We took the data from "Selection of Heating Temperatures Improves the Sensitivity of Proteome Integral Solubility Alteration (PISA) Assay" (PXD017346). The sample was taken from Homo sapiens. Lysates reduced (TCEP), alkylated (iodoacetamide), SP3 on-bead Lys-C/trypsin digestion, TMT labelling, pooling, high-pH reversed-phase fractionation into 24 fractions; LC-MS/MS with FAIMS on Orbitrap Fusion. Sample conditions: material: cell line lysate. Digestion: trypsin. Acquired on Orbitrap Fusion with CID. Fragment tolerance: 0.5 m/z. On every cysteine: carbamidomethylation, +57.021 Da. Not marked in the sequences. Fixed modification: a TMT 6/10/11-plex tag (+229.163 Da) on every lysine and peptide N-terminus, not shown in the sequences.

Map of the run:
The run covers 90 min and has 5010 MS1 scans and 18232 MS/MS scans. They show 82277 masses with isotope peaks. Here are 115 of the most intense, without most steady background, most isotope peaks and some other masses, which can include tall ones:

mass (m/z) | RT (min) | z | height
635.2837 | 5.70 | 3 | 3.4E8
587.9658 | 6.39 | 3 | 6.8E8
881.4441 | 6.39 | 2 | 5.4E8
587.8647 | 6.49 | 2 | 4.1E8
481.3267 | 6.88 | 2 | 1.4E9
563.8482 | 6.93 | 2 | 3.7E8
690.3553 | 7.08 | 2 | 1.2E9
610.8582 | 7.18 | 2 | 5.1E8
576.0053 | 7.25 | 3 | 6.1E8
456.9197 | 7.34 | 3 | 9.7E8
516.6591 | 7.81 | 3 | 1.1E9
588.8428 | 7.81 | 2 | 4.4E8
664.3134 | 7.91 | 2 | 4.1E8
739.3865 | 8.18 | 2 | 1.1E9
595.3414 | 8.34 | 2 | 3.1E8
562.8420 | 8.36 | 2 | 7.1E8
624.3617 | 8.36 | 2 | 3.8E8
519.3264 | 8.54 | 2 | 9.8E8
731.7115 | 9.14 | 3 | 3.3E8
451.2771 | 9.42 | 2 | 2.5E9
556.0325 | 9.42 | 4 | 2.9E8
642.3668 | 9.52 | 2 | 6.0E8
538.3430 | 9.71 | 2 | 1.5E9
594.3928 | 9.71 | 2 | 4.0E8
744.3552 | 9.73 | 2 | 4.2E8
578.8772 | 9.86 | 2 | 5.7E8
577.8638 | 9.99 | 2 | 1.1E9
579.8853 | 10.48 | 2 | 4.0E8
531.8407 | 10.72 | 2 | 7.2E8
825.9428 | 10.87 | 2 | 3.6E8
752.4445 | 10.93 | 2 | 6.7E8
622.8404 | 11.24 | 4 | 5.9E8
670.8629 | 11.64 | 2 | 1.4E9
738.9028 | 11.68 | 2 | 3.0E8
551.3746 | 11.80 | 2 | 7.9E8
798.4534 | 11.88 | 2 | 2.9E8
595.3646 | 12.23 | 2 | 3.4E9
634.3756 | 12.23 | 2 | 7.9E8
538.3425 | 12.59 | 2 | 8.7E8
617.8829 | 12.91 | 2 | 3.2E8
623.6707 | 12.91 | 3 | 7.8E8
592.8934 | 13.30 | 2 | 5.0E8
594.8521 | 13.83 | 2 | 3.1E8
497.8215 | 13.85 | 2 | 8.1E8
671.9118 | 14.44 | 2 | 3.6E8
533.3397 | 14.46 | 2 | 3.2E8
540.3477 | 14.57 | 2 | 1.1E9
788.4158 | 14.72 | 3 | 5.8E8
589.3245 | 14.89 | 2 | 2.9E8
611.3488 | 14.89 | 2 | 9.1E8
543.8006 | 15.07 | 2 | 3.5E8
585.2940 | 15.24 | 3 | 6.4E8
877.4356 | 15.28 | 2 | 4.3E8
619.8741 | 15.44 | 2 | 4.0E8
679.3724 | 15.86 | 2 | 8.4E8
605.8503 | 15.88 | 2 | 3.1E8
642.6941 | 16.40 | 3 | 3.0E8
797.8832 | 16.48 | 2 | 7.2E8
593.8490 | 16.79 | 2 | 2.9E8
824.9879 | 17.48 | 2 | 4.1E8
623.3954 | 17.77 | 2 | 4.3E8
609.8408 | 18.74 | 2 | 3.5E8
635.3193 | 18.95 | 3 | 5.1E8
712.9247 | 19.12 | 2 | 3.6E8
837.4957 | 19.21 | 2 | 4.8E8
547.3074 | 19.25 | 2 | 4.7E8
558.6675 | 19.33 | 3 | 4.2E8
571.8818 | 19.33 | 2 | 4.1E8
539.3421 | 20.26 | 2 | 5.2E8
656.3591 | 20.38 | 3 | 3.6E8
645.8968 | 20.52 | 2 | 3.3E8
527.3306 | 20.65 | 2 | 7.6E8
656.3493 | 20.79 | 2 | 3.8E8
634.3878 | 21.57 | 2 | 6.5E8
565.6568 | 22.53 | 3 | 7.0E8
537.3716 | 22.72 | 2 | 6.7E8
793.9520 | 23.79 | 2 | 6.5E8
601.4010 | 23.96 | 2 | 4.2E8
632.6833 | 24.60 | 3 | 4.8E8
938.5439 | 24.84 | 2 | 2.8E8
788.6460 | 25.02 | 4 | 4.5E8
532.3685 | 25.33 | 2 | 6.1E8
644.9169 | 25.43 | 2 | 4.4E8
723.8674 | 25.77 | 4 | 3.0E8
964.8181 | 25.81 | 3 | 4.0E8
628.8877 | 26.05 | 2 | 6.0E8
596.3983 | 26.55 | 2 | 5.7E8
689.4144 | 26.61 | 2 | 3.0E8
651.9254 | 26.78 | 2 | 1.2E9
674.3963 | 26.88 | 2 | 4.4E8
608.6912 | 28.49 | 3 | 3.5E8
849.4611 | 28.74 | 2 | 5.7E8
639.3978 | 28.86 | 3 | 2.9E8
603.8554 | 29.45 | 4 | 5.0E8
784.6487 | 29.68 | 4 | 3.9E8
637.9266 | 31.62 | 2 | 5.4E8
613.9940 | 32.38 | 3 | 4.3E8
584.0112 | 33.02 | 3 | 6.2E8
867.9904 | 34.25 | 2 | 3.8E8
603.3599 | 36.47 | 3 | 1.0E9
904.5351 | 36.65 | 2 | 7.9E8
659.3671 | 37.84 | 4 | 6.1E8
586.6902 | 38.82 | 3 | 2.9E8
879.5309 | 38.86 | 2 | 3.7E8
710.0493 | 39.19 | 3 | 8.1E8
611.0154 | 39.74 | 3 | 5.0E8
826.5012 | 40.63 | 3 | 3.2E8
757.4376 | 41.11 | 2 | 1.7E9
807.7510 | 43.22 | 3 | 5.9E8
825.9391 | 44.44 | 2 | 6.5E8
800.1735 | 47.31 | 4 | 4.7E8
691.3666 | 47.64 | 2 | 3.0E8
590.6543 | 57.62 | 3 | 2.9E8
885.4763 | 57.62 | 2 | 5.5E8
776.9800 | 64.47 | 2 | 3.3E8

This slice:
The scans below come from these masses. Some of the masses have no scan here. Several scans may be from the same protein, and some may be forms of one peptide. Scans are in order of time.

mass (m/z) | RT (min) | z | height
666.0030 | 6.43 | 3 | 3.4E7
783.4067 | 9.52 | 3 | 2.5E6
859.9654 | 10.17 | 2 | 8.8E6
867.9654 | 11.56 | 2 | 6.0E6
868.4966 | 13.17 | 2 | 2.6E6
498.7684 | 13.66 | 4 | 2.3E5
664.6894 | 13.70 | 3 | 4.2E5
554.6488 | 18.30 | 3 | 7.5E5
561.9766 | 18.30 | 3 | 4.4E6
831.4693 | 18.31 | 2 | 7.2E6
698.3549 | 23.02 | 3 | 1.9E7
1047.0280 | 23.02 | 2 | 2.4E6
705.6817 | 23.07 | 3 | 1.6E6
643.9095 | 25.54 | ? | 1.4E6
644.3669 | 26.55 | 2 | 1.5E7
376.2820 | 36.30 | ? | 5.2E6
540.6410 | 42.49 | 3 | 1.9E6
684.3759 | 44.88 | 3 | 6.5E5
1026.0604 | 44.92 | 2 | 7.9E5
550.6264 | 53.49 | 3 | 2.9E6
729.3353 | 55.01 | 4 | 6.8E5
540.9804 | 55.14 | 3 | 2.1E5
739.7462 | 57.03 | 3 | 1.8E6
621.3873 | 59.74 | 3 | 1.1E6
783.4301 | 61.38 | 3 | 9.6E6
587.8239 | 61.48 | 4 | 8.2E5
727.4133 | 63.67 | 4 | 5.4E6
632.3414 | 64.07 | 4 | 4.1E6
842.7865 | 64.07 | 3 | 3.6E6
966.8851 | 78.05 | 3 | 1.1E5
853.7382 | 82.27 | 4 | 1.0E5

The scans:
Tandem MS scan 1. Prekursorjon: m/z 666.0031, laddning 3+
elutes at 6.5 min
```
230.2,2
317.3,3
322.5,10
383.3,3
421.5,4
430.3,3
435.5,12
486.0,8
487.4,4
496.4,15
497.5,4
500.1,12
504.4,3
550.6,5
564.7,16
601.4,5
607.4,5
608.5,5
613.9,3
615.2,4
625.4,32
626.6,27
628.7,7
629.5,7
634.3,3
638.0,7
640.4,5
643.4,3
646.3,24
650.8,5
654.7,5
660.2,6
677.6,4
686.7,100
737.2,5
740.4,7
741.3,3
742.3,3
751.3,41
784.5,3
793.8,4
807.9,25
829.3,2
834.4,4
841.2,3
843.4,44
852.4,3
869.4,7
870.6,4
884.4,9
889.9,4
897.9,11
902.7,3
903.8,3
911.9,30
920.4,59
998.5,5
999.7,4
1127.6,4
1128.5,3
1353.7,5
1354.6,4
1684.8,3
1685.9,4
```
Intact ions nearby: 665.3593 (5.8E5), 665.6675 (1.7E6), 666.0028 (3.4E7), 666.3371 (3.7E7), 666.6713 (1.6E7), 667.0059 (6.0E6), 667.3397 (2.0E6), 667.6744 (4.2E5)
Peak assignments: 383.3 = y3 | 496.4 = y4 | 625.4 = y5 | 317.3 = b1 | 430.3 = b2 | 487.4 = b3 | 643.4 = b4 | 322.5 = b4^2 | 686.7 = b10^2 | 751.3 = b11^2 | 807.9 = b12^2 | 1684.8 = b13 | 843.4 = b13^2 | 911.9 = b14^2 | 607.4 = y5-H2O | 435.5 = y7^2 or b6^2 | 500.1 = b7^2 or y8^2 | 564.7 = y9^2 or b8^2 | 497.5 = y4 isotope
Ranking: {"SLGRPEEEEDELAHR": 0.99}
Protein: Oxygen-dependent coproporphyrinogen-III oxidase, mitochondrial (CPOX, P36551)

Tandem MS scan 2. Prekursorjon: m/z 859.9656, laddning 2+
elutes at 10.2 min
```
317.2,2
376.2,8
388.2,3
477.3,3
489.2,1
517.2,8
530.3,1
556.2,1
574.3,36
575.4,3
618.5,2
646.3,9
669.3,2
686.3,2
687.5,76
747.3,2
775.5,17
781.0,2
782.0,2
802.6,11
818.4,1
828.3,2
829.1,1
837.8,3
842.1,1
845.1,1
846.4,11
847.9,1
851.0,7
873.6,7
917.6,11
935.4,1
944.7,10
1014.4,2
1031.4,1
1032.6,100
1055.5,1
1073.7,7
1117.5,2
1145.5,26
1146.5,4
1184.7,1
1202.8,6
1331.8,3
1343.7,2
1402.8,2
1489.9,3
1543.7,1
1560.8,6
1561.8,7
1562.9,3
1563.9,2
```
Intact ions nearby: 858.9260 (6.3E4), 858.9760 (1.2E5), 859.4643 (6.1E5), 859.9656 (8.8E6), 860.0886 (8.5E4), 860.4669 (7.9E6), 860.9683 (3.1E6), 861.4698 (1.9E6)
Peak assignments: 376.2 = y1 | 477.3 = y2 | 574.3 = y3 | 687.5 = y4 | 802.6 = y5 | 873.6 = y6 | 944.7 = y7 | 1073.7 = y8 | 1202.8 = y9 | 1331.8 = y10 | 1402.8 = y11 | 388.2 = b2 | 517.2 = b3 | 646.3 = b4 | 775.5 = b5 | 846.4 = b6 | 917.6 = b7 | 1032.6 = b8 | 1145.5 = b9 | 1343.7 = b11 | 1014.4 = b8-H2O | 747.3 = a5 | 851.0 = p-H2O^2 | 575.4 = y3 isotope | 1146.5 = b9 isotope
Ranking: {"SAEEEAADLPTK": 0.99}
Protein: PEST proteolytic signal-containing nuclear protein (PCNP, Q8WW12)

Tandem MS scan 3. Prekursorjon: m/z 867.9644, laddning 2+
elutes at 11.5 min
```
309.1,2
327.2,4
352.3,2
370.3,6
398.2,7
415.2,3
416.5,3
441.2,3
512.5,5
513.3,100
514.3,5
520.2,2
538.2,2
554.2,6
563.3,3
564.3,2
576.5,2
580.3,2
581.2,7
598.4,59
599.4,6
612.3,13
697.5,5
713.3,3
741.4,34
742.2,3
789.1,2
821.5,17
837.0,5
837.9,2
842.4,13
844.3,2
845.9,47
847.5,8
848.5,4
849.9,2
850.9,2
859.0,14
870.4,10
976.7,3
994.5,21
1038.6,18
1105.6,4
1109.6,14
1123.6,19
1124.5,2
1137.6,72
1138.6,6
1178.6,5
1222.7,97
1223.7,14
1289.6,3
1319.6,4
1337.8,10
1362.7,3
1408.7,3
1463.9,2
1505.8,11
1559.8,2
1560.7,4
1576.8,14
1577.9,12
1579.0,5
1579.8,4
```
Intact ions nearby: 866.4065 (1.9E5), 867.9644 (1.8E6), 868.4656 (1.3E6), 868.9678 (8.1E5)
Peak assignments: 598.4 = y5 | 697.5 = y6 | 994.5 = y9 | 1123.6 = y10 | 1222.7 = y11 | 1337.8 = y12 | 1408.7 = y13 | 327.2 = b1 | 398.2 = b2 | 513.3 = b3 | 612.3 = b4 | 741.4 = b5 | 870.4 = b6 | 1038.6 = b8 | 1137.6 = b9 | 1362.7 = b11 | 1463.9 = b12 | 1560.7 = b13 | 580.3 = y5-H2O | 581.2 = y5-NH3 | 847.5 = y8-H2O | 976.7 = y9-H2O | 1105.6 = y10-H2O | 1319.6 = y12-H2O | 370.3 = a2 | 842.4 = a6 | 1109.6 = a9 | 859.0 = p-H2O^2 | 514.3 = b3 isotope | 599.4 = y5 isotope | 742.2 = b5 isotope | 1124.5 = y10 isotope | 1138.6 = b9 isotope | 1223.7 = y11 isotope
Ranking: {"PADVEEPAVPQTPR": 0.99}
Protein: RNA-binding protein 33 (RBM33, Q96EV2)

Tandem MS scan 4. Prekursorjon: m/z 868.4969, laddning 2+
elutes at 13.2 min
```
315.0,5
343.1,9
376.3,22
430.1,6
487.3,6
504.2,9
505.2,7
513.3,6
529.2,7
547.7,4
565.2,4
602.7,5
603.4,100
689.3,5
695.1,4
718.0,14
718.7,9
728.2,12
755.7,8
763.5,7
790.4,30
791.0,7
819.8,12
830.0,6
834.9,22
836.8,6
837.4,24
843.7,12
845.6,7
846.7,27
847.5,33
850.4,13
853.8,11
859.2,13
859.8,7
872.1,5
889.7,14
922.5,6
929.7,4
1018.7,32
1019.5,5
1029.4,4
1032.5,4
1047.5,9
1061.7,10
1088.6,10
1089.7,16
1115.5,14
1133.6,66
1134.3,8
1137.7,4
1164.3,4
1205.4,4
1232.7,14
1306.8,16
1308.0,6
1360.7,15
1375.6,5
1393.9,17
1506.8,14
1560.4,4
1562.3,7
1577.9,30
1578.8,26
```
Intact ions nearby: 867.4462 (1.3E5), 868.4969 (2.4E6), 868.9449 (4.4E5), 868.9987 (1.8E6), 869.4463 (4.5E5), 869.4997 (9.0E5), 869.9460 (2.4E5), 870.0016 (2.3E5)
Peak assignments: 376.3 = y1 | 504.2 = y2 | 603.4 = y3 | 718.7 = y4 | 847.5 = y5 | 1047.5 = y7 | 1306.8 = y10 | 1393.9 = y11 | 343.1 = b1 | 430.1 = b2 | 689.3 = b5 | 790.4 = b6 | 889.7 = b7 | 1018.7 = b8 | 1133.6 = b9 | 1232.7 = b10 | 1360.7 = b11 | 487.3 = y2-NH3 | 513.3 = b3-H2O | 1115.5 = b9-H2O | 1308.0 = y10 isotope
Ranking: {"LSTGTTVEDVQK": 0.99}
Protein: Pleckstrin homology-like domain family B member 2 (PHLDB2, Q86SQ0)

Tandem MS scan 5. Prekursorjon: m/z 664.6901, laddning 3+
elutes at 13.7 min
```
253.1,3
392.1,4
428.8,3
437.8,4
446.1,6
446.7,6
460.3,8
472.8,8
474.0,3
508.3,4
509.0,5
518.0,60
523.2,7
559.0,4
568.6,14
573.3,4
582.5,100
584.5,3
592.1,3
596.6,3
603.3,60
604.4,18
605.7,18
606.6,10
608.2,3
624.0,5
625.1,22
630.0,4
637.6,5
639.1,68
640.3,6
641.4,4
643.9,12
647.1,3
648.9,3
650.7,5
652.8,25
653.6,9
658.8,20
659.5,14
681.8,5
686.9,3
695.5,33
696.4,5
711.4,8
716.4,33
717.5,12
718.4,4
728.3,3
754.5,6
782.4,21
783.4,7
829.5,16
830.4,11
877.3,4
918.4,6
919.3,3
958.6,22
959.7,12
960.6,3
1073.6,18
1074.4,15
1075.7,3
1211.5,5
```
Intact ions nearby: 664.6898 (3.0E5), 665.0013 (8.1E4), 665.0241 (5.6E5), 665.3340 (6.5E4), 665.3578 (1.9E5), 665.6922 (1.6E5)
Peak assignments: 603.3 = y5 | 716.4 = y6 | 829.5 = y7 | 958.6 = y8 | 1073.6 = y9 | 523.2 = b3 | 711.4 = b5 | 782.4 = b6 | 460.3 = b7^2 | 518.0 = b8^2 | 582.5 = b9^2 | 639.1 = b10^2 | 695.5 = b11^2 | 573.3 = b9-H2O^2 | 658.8 = p-H2O^3 | 604.4 = y5 isotope | 717.5 = y6 isotope | 783.4 = b6 isotope | 830.4 = y7 isotope | 959.7 = y8 isotope | 1074.4 = y9 isotope
Ranking: {"VGHSTAHDEIIPMSIR": 0.99}
Protein: Malectin (MLEC, Q14165)

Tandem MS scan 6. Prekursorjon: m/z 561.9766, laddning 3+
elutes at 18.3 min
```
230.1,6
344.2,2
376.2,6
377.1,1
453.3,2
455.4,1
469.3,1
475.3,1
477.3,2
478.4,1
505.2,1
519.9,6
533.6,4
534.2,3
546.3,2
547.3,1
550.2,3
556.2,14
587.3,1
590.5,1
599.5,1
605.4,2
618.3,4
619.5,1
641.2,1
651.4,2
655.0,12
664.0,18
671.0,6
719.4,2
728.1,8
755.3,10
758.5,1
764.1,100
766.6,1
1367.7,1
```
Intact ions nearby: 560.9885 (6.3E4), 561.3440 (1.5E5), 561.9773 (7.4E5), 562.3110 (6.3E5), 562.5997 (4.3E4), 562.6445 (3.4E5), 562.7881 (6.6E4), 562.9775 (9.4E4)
Peak assignments: 376.2 = y1 | 618.3 = y3 | 605.4 = y8^2 | 671.0 = y9^2 | 344.2 = b1 | 546.3 = b3 | 533.6 = b7^2 | 655.0 = b9^2 | 556.2 = p-H2O^3 | 377.1 = y1 isotope | 547.3 = b3 isotope | 619.5 = y3 isotope
Ranking: {"NMAIQQELEK + a sodium ion in place of a proton (+21.982 Da) (site open)": 0.40}
Protein: STAM-binding protein (STAMBP, O95630), if the peptide is right

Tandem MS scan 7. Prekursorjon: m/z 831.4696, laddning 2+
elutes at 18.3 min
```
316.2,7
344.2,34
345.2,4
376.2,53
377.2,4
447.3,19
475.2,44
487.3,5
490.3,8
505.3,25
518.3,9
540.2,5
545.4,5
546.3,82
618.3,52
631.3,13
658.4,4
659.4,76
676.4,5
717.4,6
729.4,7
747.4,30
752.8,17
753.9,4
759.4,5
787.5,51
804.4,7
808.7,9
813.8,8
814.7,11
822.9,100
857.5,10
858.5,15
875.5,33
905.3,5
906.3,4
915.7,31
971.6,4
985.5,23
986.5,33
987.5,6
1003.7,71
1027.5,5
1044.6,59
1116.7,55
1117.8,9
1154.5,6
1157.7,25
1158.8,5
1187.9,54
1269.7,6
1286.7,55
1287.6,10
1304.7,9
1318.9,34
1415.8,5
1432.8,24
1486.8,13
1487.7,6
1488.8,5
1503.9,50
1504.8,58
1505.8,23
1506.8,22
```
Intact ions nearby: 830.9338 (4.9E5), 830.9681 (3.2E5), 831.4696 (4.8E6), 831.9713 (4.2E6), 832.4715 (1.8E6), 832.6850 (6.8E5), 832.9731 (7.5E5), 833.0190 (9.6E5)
Peak assignments: 376.2 = y1 | 505.3 = y2 | 618.3 = y3 | 747.4 = y4 | 875.5 = y5 | 1003.7 = y6 | 1116.7 = y7 | 1187.9 = y8 | 1318.9 = y9 | 344.2 = b1 | 475.2 = b2 | 546.3 = b3 | 659.4 = b4 | 787.5 = b5 | 1044.6 = b7 | 1157.7 = b8 | 1286.7 = b9 | 487.3 = y2-H2O | 729.4 = y4-H2O | 857.5 = y5-H2O | 858.5 = y5-NH3 | 985.5 = y6-H2O | 1027.5 = b7-NH3 | 1269.7 = b9-NH3 | 316.2 = a1 | 447.3 = a2 | 518.3 = a3 | 631.3 = a4 | 759.4 = a5 | 822.9 = p-H2O^2 | 377.2 = y1 isotope | 1117.8 = y7 isotope | 1158.8 = b8 isotope | 1287.6 = b9 isotope
Ranking: {"NMAIQQELEK": 0.99}
Protein: STAM-binding protein (STAMBP, O95630)

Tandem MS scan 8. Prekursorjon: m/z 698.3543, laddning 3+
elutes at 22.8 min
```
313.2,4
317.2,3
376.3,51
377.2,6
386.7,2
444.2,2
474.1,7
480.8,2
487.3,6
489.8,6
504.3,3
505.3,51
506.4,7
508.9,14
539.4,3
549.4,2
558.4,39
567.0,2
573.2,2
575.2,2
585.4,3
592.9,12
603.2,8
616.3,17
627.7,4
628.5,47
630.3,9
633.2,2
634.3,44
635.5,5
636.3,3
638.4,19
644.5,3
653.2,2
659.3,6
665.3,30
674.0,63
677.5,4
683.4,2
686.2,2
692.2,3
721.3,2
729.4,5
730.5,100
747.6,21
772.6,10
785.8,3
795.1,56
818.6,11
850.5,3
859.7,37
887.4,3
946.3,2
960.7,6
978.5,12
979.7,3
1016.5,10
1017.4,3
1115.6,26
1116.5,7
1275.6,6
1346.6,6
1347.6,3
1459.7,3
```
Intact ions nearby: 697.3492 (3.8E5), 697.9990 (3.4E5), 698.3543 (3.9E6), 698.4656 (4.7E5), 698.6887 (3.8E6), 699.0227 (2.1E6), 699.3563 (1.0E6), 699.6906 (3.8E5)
Peak assignments: 376.3 = y1 | 505.3 = y2 | 634.3 = y3 | 747.6 = y4 | 818.6 = y5 | 978.5 = y6 | 489.8 = y6^2 | 539.4 = y7^2 | 317.2 = b1 | 630.3 = b4 | 772.6 = b6 | 887.4 = b7 | 444.2 = b7^2 | 1016.5 = b8 | 508.9 = b8^2 | 1115.6 = b9 | 558.4 = b9^2 | 1275.6 = b10 | 638.4 = b10^2 | 1346.6 = b11 | 674.0 = b11^2 | 1459.7 = b12 | 730.5 = b12^2 | 795.1 = b13^2 | 859.7 = b14^2 | 487.3 = y2-H2O | 616.3 = y3-H2O | 729.4 = y4-H2O | 683.4 = b5-H2O | 549.4 = b9-H2O^2 | 850.5 = b14-H2O^2 | 377.2 = y1 isotope | 506.4 = y2 isotope | 635.5 = y3 isotope | 979.7 = y6 isotope | 1017.4 = b8 isotope | 1116.5 = b9 isotope | 1347.6 = b11 isotope
Ranking: {"SPSEAADEVCALEEK": 0.99}
Protein: Ran-binding protein 3 (RANBP3, Q9H6Z4)

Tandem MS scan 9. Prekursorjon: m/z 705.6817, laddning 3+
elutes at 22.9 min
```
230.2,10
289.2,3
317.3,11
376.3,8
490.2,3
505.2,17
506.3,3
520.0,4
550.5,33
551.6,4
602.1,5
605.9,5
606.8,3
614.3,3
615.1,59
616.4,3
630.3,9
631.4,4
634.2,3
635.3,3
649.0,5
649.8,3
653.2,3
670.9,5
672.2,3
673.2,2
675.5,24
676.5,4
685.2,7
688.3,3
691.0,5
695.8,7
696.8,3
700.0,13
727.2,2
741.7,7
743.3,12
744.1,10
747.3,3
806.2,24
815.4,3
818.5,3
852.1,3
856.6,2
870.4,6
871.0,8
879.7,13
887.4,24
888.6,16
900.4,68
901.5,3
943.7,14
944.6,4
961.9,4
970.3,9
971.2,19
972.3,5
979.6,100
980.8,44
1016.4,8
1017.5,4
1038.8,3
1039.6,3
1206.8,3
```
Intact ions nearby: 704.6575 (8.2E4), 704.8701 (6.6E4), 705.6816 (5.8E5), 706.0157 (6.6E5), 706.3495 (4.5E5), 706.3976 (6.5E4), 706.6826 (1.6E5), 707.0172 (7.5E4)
Relative to scan 8, this peptide measures about 21.98 Da heavier. Shared peaks include scan 8's b1, b4, b7, y1, y2 and y5. Moved by the same mass, divided by the ion's charge: scan 8's b8^2 to 520.0, b13^2 to 806.2.
Peak assignments: 376.3 = y1 | 505.2 = y2 | 818.5 = y5 | 615.1 = y8^2 | 672.2 = y9^2 | 743.3 = y11^2 | 900.4 = y14^2 | 317.3 = b1 | 630.3 = b4 | 887.4 = b7 | 520.0 = b8^2 | 806.2 = b13^2 | 616.4 = y3-H2O | 289.2 = a1 | 700.0 = p-H2O^3 | 506.3 = y2 isotope | 631.4 = b4 isotope | 888.6 = b7 isotope
Ranking: {"SPSEAADEVCALEEK, carrying a sodium ion in place of a proton (+21.982 Da) at an undetermined site": 0.90}
Protein: Ran-binding protein 3 (RANBP3, Q9H6Z4)

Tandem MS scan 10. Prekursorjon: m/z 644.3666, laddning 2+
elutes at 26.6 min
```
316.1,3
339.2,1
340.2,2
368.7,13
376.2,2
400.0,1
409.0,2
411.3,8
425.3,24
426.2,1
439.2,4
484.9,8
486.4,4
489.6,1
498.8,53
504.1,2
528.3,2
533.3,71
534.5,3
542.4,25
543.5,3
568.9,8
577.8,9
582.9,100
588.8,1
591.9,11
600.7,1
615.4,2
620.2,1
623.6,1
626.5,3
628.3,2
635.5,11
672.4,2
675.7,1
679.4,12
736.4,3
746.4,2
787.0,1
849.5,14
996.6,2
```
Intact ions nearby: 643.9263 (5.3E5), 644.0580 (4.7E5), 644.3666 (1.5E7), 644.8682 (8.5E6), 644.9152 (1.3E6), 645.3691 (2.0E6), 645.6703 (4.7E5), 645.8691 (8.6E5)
Peak assignments: 439.2 = y4 | 542.4 = b3 | 679.4 = b4 | 736.4 = b5 | 368.7 = b5^2 | 849.5 = b6 | 498.8 = b7^2 | 591.9 = b9^2 | 425.3 = b2-H2O | 533.3 = b8-H2O^2 | 582.9 = b9-H2O^2 | 635.5 = p-H2O^2 | 543.5 = b3 isotope
Ranking: {"VNVHGIFSVS": 0.99}
Protein: Heat shock 70 kDa protein 4 (HSPA4, P34932)

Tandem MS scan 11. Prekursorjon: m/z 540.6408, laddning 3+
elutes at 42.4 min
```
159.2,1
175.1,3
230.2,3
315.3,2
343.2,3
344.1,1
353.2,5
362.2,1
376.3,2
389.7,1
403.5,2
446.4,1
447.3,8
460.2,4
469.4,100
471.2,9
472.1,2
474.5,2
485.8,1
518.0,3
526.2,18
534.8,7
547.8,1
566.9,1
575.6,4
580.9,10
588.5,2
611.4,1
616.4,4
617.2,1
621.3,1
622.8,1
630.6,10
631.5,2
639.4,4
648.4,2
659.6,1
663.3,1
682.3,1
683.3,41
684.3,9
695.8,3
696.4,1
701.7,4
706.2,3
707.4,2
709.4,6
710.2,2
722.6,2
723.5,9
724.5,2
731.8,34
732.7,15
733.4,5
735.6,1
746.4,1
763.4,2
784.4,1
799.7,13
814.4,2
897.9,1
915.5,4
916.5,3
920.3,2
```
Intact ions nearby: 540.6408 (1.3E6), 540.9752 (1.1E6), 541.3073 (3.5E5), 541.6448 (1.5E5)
Peak assignments: no assignments
Ranking: not identified

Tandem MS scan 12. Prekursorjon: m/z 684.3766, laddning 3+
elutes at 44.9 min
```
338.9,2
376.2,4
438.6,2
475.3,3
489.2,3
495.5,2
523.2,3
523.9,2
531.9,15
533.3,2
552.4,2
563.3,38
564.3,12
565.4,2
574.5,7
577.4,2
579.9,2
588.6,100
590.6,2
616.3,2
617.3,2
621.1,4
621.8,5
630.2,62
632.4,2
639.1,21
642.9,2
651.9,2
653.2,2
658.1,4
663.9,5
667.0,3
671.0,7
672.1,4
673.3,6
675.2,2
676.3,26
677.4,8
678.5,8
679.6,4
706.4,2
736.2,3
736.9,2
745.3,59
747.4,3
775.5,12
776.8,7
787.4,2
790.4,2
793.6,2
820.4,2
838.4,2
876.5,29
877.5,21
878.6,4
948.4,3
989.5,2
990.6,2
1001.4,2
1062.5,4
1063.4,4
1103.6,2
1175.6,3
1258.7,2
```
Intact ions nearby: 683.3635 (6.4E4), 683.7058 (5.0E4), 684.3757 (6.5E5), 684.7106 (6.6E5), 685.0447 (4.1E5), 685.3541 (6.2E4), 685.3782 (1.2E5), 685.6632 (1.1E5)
Peak assignments: 563.3 = y5 | 676.3 = y6 | 775.5 = y7 | 876.5 = y8 | 438.6 = y8^2 | 989.5 = y9 | 1103.6 = y10 | 552.4 = y10^2 | 673.3 = y12^2 | 577.4 = b3 | 706.4 = b4 | 820.4 = b5 | 948.4 = b6 | 1062.5 = b7 | 531.9 = b7^2 | 1175.6 = b8 | 588.6 = b8^2 | 639.1 = b9^2 | 745.3 = b11^2 | 1258.7 = b9-H2O | 630.2 = b9-H2O^2 | 564.3 = y5 isotope | 677.4 = y6 isotope | 877.5 = y8 isotope
Ranking: {"SLFENQNITVIPSGFR": 0.99}
Protein: Lethal(3)malignant brain tumor-like protein 3 (L3MBTL3, Q96JM7)

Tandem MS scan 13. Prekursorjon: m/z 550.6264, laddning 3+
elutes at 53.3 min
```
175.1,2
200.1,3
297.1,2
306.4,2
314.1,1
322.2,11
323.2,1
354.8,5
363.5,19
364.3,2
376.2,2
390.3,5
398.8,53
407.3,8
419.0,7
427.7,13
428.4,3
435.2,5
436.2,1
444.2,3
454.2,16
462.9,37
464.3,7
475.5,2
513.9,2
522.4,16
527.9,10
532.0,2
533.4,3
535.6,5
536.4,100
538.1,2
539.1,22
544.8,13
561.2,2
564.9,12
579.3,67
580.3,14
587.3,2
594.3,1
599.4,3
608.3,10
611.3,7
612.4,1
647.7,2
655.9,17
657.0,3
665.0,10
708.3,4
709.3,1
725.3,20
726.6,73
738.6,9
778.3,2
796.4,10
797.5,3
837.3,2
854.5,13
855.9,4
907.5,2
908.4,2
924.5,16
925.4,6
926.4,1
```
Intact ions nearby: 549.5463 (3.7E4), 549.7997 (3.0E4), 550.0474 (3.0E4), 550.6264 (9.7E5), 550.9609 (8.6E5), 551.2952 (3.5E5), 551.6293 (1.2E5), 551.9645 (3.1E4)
Peak assignments: 322.2 = y2 | 435.2 = y3 | 522.4 = y4 | 579.3 = y5 | 854.5 = y7 | 427.7 = y7^2 | 464.3 = b2 | 611.3 = b3 | 725.3 = b4 | 796.4 = b5 | 398.8 = b5^2 | 924.5 = b6 | 462.9 = b6^2 | 536.4 = b7^2 | 564.9 = b8^2 | 608.3 = b9^2 | 665.0 = b10^2 | 738.6 = b11^2 | 561.2 = y5-H2O | 599.4 = b9-H2O^2 | 655.9 = b10-H2O^2 | 363.5 = y6^2 or b4^2 | 544.8 = p-H2O^3 | 580.3 = y5 isotope | 612.4 = b3 isotope | 797.5 = b5 isotope
Ranking: {"SFFNAQFGSLFR": 0.99}
Protein: 5'-nucleotidase domain-containing protein 3 (NT5DC3, Q86UY8)

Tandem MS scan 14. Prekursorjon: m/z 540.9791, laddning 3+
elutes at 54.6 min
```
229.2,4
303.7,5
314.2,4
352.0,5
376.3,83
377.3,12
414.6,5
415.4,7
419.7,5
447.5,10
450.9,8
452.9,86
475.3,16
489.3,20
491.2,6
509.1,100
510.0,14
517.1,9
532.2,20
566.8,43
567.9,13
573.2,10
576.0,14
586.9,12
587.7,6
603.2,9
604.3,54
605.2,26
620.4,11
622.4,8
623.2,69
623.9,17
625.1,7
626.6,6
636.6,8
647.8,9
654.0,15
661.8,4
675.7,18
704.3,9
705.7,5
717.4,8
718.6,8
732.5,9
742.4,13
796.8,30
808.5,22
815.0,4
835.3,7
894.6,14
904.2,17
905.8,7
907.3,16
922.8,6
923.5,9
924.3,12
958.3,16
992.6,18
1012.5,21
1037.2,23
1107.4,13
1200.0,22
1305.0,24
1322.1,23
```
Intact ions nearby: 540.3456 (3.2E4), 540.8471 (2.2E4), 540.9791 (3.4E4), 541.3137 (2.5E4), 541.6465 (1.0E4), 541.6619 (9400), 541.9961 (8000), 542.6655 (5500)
Peak assignments: 376.3 = y1 | 489.3 = y2 | 604.3 = y3 | 717.4 = y4 | 452.9 = b5^2 | 566.8 = b7^2 | 509.1 = y6^2 or b6^2 | 623.2 = b8^2 or y8^2 | 377.3 = y1 isotope
Ranking: {"M[Oxidation]PMIWLDLK": 0.75, "MPM[Oxidation]IWLDLK": 0.20}
Protein: Tyrosine-protein phosphatase non-receptor type 23 (PTPN23, Q9H3S7)

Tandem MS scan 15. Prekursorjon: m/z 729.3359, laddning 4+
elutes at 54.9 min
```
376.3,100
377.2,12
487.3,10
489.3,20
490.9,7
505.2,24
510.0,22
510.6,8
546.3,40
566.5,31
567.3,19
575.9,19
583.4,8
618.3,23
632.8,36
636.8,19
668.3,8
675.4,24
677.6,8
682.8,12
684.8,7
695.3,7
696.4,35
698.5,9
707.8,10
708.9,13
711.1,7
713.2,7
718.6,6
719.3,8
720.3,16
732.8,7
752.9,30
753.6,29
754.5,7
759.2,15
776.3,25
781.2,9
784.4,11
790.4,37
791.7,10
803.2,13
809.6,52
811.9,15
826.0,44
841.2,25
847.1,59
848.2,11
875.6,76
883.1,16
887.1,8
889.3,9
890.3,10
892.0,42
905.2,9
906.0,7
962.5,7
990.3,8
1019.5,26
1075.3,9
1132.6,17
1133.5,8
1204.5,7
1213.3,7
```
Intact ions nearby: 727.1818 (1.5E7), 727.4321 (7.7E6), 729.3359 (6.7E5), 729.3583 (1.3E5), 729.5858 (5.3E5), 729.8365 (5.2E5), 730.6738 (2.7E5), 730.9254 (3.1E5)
Peak assignments: 376.3 = y1 | 489.3 = y2 | 546.3 = y3 | 675.4 = y4 | 583.4 = y8^2 | 632.8 = y9^2 | 668.3 = y10^2 | 776.3 = y12^2 | 811.9 = y13^2 | 892.0 = y14^2 | 759.2 = b5 | 890.3 = b6 | 1019.5 = b7 | 1132.6 = b8 | 732.8 = b11^2 | 790.4 = b12^2 | 826.0 = b13^2 | 875.6 = b14^2 | 990.3 = b16^2 | 1213.3 = b20^2 | 883.1 = y14-H2O^2 | 1204.5 = b20-H2O^2 | 377.2 = y1 isotope | 1133.5 = b8 isotope
Ranking: {"DPDMAMEICATDAVDDMEEGLK": 0.99}
Protein: Pre-rRNA-processing protein TSR1 homolog (TSR1, Q2NL82)

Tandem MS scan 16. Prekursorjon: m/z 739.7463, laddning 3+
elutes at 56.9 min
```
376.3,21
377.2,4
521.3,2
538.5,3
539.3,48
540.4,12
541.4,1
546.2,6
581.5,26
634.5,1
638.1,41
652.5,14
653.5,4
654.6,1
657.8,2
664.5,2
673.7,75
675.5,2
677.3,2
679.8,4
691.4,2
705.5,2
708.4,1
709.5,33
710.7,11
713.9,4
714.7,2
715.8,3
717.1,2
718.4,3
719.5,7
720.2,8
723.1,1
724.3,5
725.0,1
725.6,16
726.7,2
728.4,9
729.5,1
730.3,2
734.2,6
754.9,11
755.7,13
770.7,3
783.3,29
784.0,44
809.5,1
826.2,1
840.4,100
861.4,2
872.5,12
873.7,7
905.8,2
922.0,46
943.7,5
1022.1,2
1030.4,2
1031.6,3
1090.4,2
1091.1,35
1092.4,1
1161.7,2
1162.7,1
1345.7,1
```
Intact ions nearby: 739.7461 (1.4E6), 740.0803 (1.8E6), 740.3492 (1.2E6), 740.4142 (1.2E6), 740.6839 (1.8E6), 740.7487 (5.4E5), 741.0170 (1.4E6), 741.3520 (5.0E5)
Peak assignments: 376.3 = y1 | 539.3 = y2 | 652.5 = y3 | 709.5 = y4 | 943.7 = y6 | 718.4 = b4 | 1161.7 = b9 | 581.5 = b9^2 | 638.1 = b10^2 | 1345.7 = b11 | 673.7 = b11^2 | 754.9 = b12^2 | 783.3 = b13^2 | 840.4 = b14^2 | 521.3 = y2-H2O | 664.5 = b11-H2O^2 | 872.5 = y5 or y14^2 | 377.2 = y1 isotope | 540.4 = y2 isotope | 653.5 = y3 isotope | 710.7 = y4 isotope | 1162.7 = b9 isotope
Ranking: {"LMN[Deamidated]ETTAVALAYGIYK": 0.90}
Protein: Heat shock 70 kDa protein 4 (HSPA4, P34932) (or a close relative)

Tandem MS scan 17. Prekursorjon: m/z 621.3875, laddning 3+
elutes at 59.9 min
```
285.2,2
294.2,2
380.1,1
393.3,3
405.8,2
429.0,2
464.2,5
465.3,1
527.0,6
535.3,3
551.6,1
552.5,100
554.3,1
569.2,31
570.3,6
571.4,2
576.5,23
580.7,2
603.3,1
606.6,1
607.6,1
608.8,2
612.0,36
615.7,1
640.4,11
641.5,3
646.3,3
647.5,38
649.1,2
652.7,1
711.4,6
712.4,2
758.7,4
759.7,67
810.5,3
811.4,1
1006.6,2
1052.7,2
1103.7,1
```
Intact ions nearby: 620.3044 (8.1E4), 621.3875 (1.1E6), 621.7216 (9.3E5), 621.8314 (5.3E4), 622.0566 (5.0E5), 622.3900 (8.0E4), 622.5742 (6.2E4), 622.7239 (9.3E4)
Peak assignments: 569.2 = y5 | 640.4 = y6 | 711.4 = y7 | 810.5 = y8 | 1006.6 = y10 | 552.5 = y11^2 | 608.8 = y12^2 | 646.3 = b4 | 1052.7 = b8 | 527.0 = b8^2 | 576.5 = b9^2 | 612.0 = b10^2 | 647.5 = b11^2 | 570.3 = y5 isotope | 641.5 = y6 isotope | 712.4 = y7 isotope | 811.4 = y8 isotope
Ranking: {"VAFVIPPVVAAPPSLR": 0.90}
Protein: E1A-binding protein p400 (EP400, Q96L91)

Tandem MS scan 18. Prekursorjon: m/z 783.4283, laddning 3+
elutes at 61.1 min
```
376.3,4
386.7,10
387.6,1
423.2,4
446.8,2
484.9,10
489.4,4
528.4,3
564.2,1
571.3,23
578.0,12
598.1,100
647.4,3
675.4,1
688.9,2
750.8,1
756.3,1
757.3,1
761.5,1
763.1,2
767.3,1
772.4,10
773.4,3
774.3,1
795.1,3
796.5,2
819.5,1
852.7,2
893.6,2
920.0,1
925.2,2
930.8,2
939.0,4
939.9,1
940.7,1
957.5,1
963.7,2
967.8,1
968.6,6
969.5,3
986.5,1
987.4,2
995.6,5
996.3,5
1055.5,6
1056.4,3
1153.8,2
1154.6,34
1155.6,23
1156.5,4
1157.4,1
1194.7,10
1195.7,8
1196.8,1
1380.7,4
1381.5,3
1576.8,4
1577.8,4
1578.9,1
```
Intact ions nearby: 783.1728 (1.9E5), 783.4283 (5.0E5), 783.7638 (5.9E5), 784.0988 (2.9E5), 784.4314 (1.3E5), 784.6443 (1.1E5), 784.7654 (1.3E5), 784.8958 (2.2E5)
Peak assignments: 376.3 = y1 | 772.4 = y4 | 386.7 = y4^2 | 968.6 = y6 | 484.9 = y6^2 | 1194.7 = y8 | 598.1 = y8^2 | 647.4 = y9^2 | 1055.5 = b6 | 1154.6 = b7 | 578.0 = b7^2 | 1380.7 = b9 | 1576.8 = b11 | 773.4 = y4 isotope | 969.5 = y6 isotope | 1056.4 = b6 isotope | 1155.6 = b7 isotope | 1195.7 = y8 isotope | 1381.5 = b9 isotope | 1577.8 = b11 isotope
Ranking: {"WTYDPYVPEPVPWLK": 0.99}
Protein: Pre-rRNA-processing protein TSR1 homolog (TSR1, Q2NL82)

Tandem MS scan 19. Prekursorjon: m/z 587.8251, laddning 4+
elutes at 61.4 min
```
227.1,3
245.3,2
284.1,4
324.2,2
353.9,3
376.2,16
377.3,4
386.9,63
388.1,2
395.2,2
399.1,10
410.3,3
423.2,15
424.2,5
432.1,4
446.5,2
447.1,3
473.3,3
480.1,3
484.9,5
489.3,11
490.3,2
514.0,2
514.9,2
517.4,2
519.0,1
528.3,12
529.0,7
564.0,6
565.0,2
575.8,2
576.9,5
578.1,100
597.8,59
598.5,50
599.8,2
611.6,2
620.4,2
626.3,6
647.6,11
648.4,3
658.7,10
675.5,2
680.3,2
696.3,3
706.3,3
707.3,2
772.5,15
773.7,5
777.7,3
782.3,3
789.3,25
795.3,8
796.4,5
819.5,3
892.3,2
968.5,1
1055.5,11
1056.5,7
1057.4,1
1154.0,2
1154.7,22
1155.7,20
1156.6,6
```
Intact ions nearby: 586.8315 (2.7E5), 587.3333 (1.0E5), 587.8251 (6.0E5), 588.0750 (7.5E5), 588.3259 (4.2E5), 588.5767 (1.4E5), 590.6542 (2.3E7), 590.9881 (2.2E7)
Same neutral mass as scan 18, in a different charge state and at about the same time. Recurring here: scan 18's b7, b7^2, y1, y4, y4^2, y6^2, y8^2 and y9^2.
Peak assignments: 376.2 = y1 | 489.3 = y2 | 245.3 = y2^2 | 772.5 = y4 | 386.9 = y4^2 | 484.9 = y6^2 | 597.8 = y8^2 | 647.6 = y9^2 | 777.7 = y11^2 | 517.4 = b2 | 680.3 = b3 | 795.3 = b4 | 1055.5 = b6 | 528.3 = b6^2 | 1154.7 = b7 | 578.1 = b7^2 | 626.3 = b8^2 | 789.3 = b11^2 | 377.3 = y1 isotope | 490.3 = y2 isotope | 773.7 = y4 isotope | 796.4 = b4 isotope | 1056.5 = b6 isotope | 1155.7 = b7 isotope
Ranking: {"WTYDPYVPEPVPWLK": 0.99}
Protein: Pre-rRNA-processing protein TSR1 homolog (TSR1, Q2NL82)

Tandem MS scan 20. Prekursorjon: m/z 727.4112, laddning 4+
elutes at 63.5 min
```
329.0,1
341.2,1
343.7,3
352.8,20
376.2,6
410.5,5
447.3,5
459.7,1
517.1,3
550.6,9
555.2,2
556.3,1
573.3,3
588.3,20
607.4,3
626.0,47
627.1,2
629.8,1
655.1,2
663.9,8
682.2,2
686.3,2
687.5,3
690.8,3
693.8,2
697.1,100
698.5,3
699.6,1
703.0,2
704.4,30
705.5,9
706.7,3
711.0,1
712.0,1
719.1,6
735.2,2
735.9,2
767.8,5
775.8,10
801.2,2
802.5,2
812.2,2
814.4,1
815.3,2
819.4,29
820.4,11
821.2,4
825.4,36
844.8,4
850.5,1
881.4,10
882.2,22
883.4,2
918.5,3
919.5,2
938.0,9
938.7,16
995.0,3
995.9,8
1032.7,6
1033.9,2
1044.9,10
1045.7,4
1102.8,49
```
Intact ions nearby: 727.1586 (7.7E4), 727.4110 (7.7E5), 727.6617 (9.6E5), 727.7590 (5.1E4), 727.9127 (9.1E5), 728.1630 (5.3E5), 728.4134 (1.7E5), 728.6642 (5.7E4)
Peak assignments: 376.2 = y1 | 447.3 = y2 | 607.4 = y3 | 704.4 = y4 | 352.8 = y4^2 | 819.4 = y5 | 918.5 = y6 | 573.3 = y8^2 | 626.0 = b9^2 | 719.1 = b11^2 | 775.8 = b12^2 | 825.4 = b13^2 | 881.4 = b14^2 | 938.0 = b15^2 | 995.0 = b16^2 | 1044.9 = b17^2 | 686.3 = y4-H2O | 705.5 = y4 isotope | 820.4 = y5 isotope
Ranking: {"FALNHPELVEGLVLINVDPCAK": 0.99}
Protein: Protein NDRG3 (NDRG3, Q9UGV2)

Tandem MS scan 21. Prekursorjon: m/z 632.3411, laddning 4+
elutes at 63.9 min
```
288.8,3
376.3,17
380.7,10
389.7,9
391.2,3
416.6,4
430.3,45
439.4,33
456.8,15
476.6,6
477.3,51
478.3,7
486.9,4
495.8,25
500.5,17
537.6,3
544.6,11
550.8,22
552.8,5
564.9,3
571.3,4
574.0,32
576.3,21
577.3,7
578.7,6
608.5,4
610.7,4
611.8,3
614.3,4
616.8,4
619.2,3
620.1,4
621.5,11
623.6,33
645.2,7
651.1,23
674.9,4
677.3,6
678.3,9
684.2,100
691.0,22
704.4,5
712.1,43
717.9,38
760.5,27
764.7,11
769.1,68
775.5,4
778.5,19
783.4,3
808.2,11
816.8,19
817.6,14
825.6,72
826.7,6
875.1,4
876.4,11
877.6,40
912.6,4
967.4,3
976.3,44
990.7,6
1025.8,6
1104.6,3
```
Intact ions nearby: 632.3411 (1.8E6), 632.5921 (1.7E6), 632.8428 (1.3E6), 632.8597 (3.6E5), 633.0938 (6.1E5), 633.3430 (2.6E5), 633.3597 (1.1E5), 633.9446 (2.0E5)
Peak assignments: 376.3 = y1 | 477.3 = y2 | 576.3 = y3 | 288.8 = y3^2 | 704.4 = y4 | 775.5 = y5 | 912.6 = y6 | 456.8 = y6^2 | 500.5 = y7^2 | 574.0 = y8^2 | 712.1 = y10^2 | 769.1 = y11^2 | 825.6 = y12^2 | 550.8 = y12^3 | 875.1 = y13^2 | 677.3 = b4 | 778.5 = b5 | 389.7 = b5^2 | 877.6 = b6 | 439.4 = b6^2 | 990.7 = b7 | 495.8 = b7^2 | 1104.6 = b8 | 691.0 = b10^2 | 764.7 = b11^2 | 808.2 = b12^2 | 876.4 = b13^2 | 976.3 = b15^2 | 621.5 = y9-H2O^2 | 478.3 = y2 isotope | 577.3 = y3 isotope
Ranking: {"SDMNTVLNYIFSHAQVTK": 0.99}
Protein: Acetyl-CoA carboxylase 1 (ACACA, Q13085)

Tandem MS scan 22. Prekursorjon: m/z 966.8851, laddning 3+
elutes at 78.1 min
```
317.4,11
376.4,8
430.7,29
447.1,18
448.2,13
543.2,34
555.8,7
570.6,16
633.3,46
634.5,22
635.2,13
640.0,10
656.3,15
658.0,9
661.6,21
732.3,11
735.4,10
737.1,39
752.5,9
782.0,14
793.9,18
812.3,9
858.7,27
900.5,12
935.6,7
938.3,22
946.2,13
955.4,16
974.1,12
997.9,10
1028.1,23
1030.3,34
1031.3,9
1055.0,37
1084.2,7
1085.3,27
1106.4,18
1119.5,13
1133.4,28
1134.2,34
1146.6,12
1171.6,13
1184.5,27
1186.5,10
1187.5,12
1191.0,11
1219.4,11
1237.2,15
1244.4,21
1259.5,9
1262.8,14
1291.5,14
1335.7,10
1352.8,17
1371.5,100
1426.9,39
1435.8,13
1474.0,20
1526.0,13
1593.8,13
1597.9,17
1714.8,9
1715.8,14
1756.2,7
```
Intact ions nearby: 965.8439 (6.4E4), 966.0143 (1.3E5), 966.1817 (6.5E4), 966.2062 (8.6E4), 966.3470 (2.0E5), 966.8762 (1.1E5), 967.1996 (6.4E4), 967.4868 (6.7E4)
Peak assignments: 376.4 = y1 | 447.1 = y2 | 633.3 = y3 | 732.3 = y4 | 1184.5 = y8 | 1426.9 = y10 | 935.6 = y14^2 | 1291.5 = y20^2 | 543.2 = b3 | 656.3 = b4 | 900.5 = b6 | 737.1 = b11^2 | 793.9 = b12^2 | 1714.8 = b13 | 1084.2 = b17^2 | 1133.4 = b18^2 | 735.4 = b5-H2O | 317.4 = y3^2 or b1
Ranking: {"SLLLPFEDRGDLEPLELVWAK": 0.99}
Protein: Bromodomain and PHD finger-containing protein 3 (BRPF3, Q9ULD4)

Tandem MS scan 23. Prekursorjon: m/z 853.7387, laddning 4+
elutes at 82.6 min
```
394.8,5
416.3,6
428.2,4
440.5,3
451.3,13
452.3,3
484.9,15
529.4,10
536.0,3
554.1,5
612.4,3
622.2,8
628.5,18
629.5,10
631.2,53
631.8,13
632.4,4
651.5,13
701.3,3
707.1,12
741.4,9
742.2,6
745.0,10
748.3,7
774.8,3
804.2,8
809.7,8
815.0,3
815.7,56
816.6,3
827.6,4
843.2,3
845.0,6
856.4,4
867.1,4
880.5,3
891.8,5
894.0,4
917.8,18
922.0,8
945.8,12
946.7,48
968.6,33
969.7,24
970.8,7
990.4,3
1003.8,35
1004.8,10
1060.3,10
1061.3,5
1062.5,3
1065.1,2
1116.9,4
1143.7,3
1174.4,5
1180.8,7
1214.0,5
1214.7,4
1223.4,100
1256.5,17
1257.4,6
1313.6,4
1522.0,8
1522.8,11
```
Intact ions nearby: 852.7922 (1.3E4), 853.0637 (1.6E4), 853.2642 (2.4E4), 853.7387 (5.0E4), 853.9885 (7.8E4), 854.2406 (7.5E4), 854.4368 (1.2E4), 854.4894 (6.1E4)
Peak assignments: 651.5 = y3 | 394.8 = y4^2 | 451.3 = y5^2 | 1143.7 = y7 | 917.8 = y13^2 | 945.8 = y14^2 | 631.2 = y14^3 | 1003.8 = y15^2 | 1060.3 = y16^2 | 707.1 = y16^3 | 745.0 = y17^3 | 1174.4 = y18^2 | 815.7 = y19^3 | 416.3 = b2 | 529.4 = b3 | 628.5 = b4 | 741.4 = b5 | 968.6 = b7 | 484.9 = b7^2 | 1180.8 = b9 | 1522.0 = b12 | 1256.5 = b21^2 | 629.5 = b4 isotope | 969.7 = b7 isotope
Ranking: {"SVLVLNIPDILDGPELHDVLEIHFQK": 0.99}
Protein: Interferon-induced 35 kDa protein (IFI35, P80217)

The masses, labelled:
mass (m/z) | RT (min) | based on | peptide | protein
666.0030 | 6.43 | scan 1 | SLGRPEEEEDELAHR | CPOX
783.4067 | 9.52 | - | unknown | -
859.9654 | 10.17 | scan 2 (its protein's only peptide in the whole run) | SAEEEAADLPTK | PCNP (rests on one peptide)
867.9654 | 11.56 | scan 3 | PADVEEPAVPQTPR | RBM33
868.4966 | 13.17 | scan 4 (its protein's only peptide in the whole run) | LSTGTTVEDVQK | PHLDB2 (rests on one peptide)
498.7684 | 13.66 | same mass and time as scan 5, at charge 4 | VGHSTAHDEIIPMSIR | MLEC
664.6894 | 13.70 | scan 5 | VGHSTAHDEIIPMSIR | MLEC
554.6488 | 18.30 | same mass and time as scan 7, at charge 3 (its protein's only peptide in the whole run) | NMAIQQELEK | STAMBP (rests on one peptide)
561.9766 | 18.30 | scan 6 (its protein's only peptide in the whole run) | NMAIQQELEK, carrying a sodium ion in place of a proton (+21.982 Da) at an undetermined site (only a guess) | STAMBP, if the peptide is right (rests on one peptide)
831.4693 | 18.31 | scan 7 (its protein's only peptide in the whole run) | NMAIQQELEK | STAMBP (rests on one peptide)
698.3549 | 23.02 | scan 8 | SPSEAADEVCALEEK | RANBP3
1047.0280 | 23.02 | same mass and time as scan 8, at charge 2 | SPSEAADEVCALEEK | RANBP3
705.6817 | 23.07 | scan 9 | SPSEAADEVCALEEK, carrying a sodium ion in place of a proton (+21.982 Da) at an undetermined site | RANBP3
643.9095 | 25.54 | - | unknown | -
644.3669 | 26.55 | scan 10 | VNVHGIFSVS | HSPA4
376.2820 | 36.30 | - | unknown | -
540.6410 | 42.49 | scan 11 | unknown | -
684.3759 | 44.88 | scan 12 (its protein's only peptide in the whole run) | SLFENQNITVIPSGFR | L3MBTL3 (rests on one peptide)
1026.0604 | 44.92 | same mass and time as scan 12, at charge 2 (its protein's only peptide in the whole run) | SLFENQNITVIPSGFR | L3MBTL3 (rests on one peptide)
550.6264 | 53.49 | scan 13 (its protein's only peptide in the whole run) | SFFNAQFGSLFR | NT5DC3 (rests on one peptide)
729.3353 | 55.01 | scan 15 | DPDMAMEICATDAVDDMEEGLK | TSR1
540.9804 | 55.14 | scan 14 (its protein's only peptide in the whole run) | M[Oxidation]PMIWLDLK (site uncertain) | PTPN23 (rests on one peptide)
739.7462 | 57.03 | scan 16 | LMN[Deamidated]ETTAVALAYGIYK | HSPA4 (or a close relative)
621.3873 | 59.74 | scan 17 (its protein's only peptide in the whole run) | VAFVIPPVVAAPPSLR | EP400 (rests on one peptide)
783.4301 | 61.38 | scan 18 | WTYDPYVPEPVPWLK | TSR1
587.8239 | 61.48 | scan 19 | WTYDPYVPEPVPWLK | TSR1
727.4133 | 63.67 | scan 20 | FALNHPELVEGLVLINVDPCAK | NDRG3
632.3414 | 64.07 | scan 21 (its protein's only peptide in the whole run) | SDMNTVLNYIFSHAQVTK | ACACA (rests on one peptide)
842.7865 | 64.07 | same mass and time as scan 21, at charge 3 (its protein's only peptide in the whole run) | SDMNTVLNYIFSHAQVTK | ACACA (rests on one peptide)
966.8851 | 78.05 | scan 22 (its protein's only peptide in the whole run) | SLLLPFEDRGDLEPLELVWAK | BRPF3 (rests on one peptide)
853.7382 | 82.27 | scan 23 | SVLVLNIPDILDGPELHDVLEIHFQK | IFI35

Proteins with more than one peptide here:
- Scans 10 and 16: 2 peptides of Heat shock 70 kDa protein 4 (HSPA4, P34932). These scans cover residues 170-185 and 484-493 of its 840 residues. 1 of the peptides could also come from a close relative.
- Scans 15, 18 and 19: 2 peptides of Pre-rRNA-processing protein TSR1 homolog (TSR1, Q2NL82). These scans cover residues 321-342 and 777-791 of its 804 residues.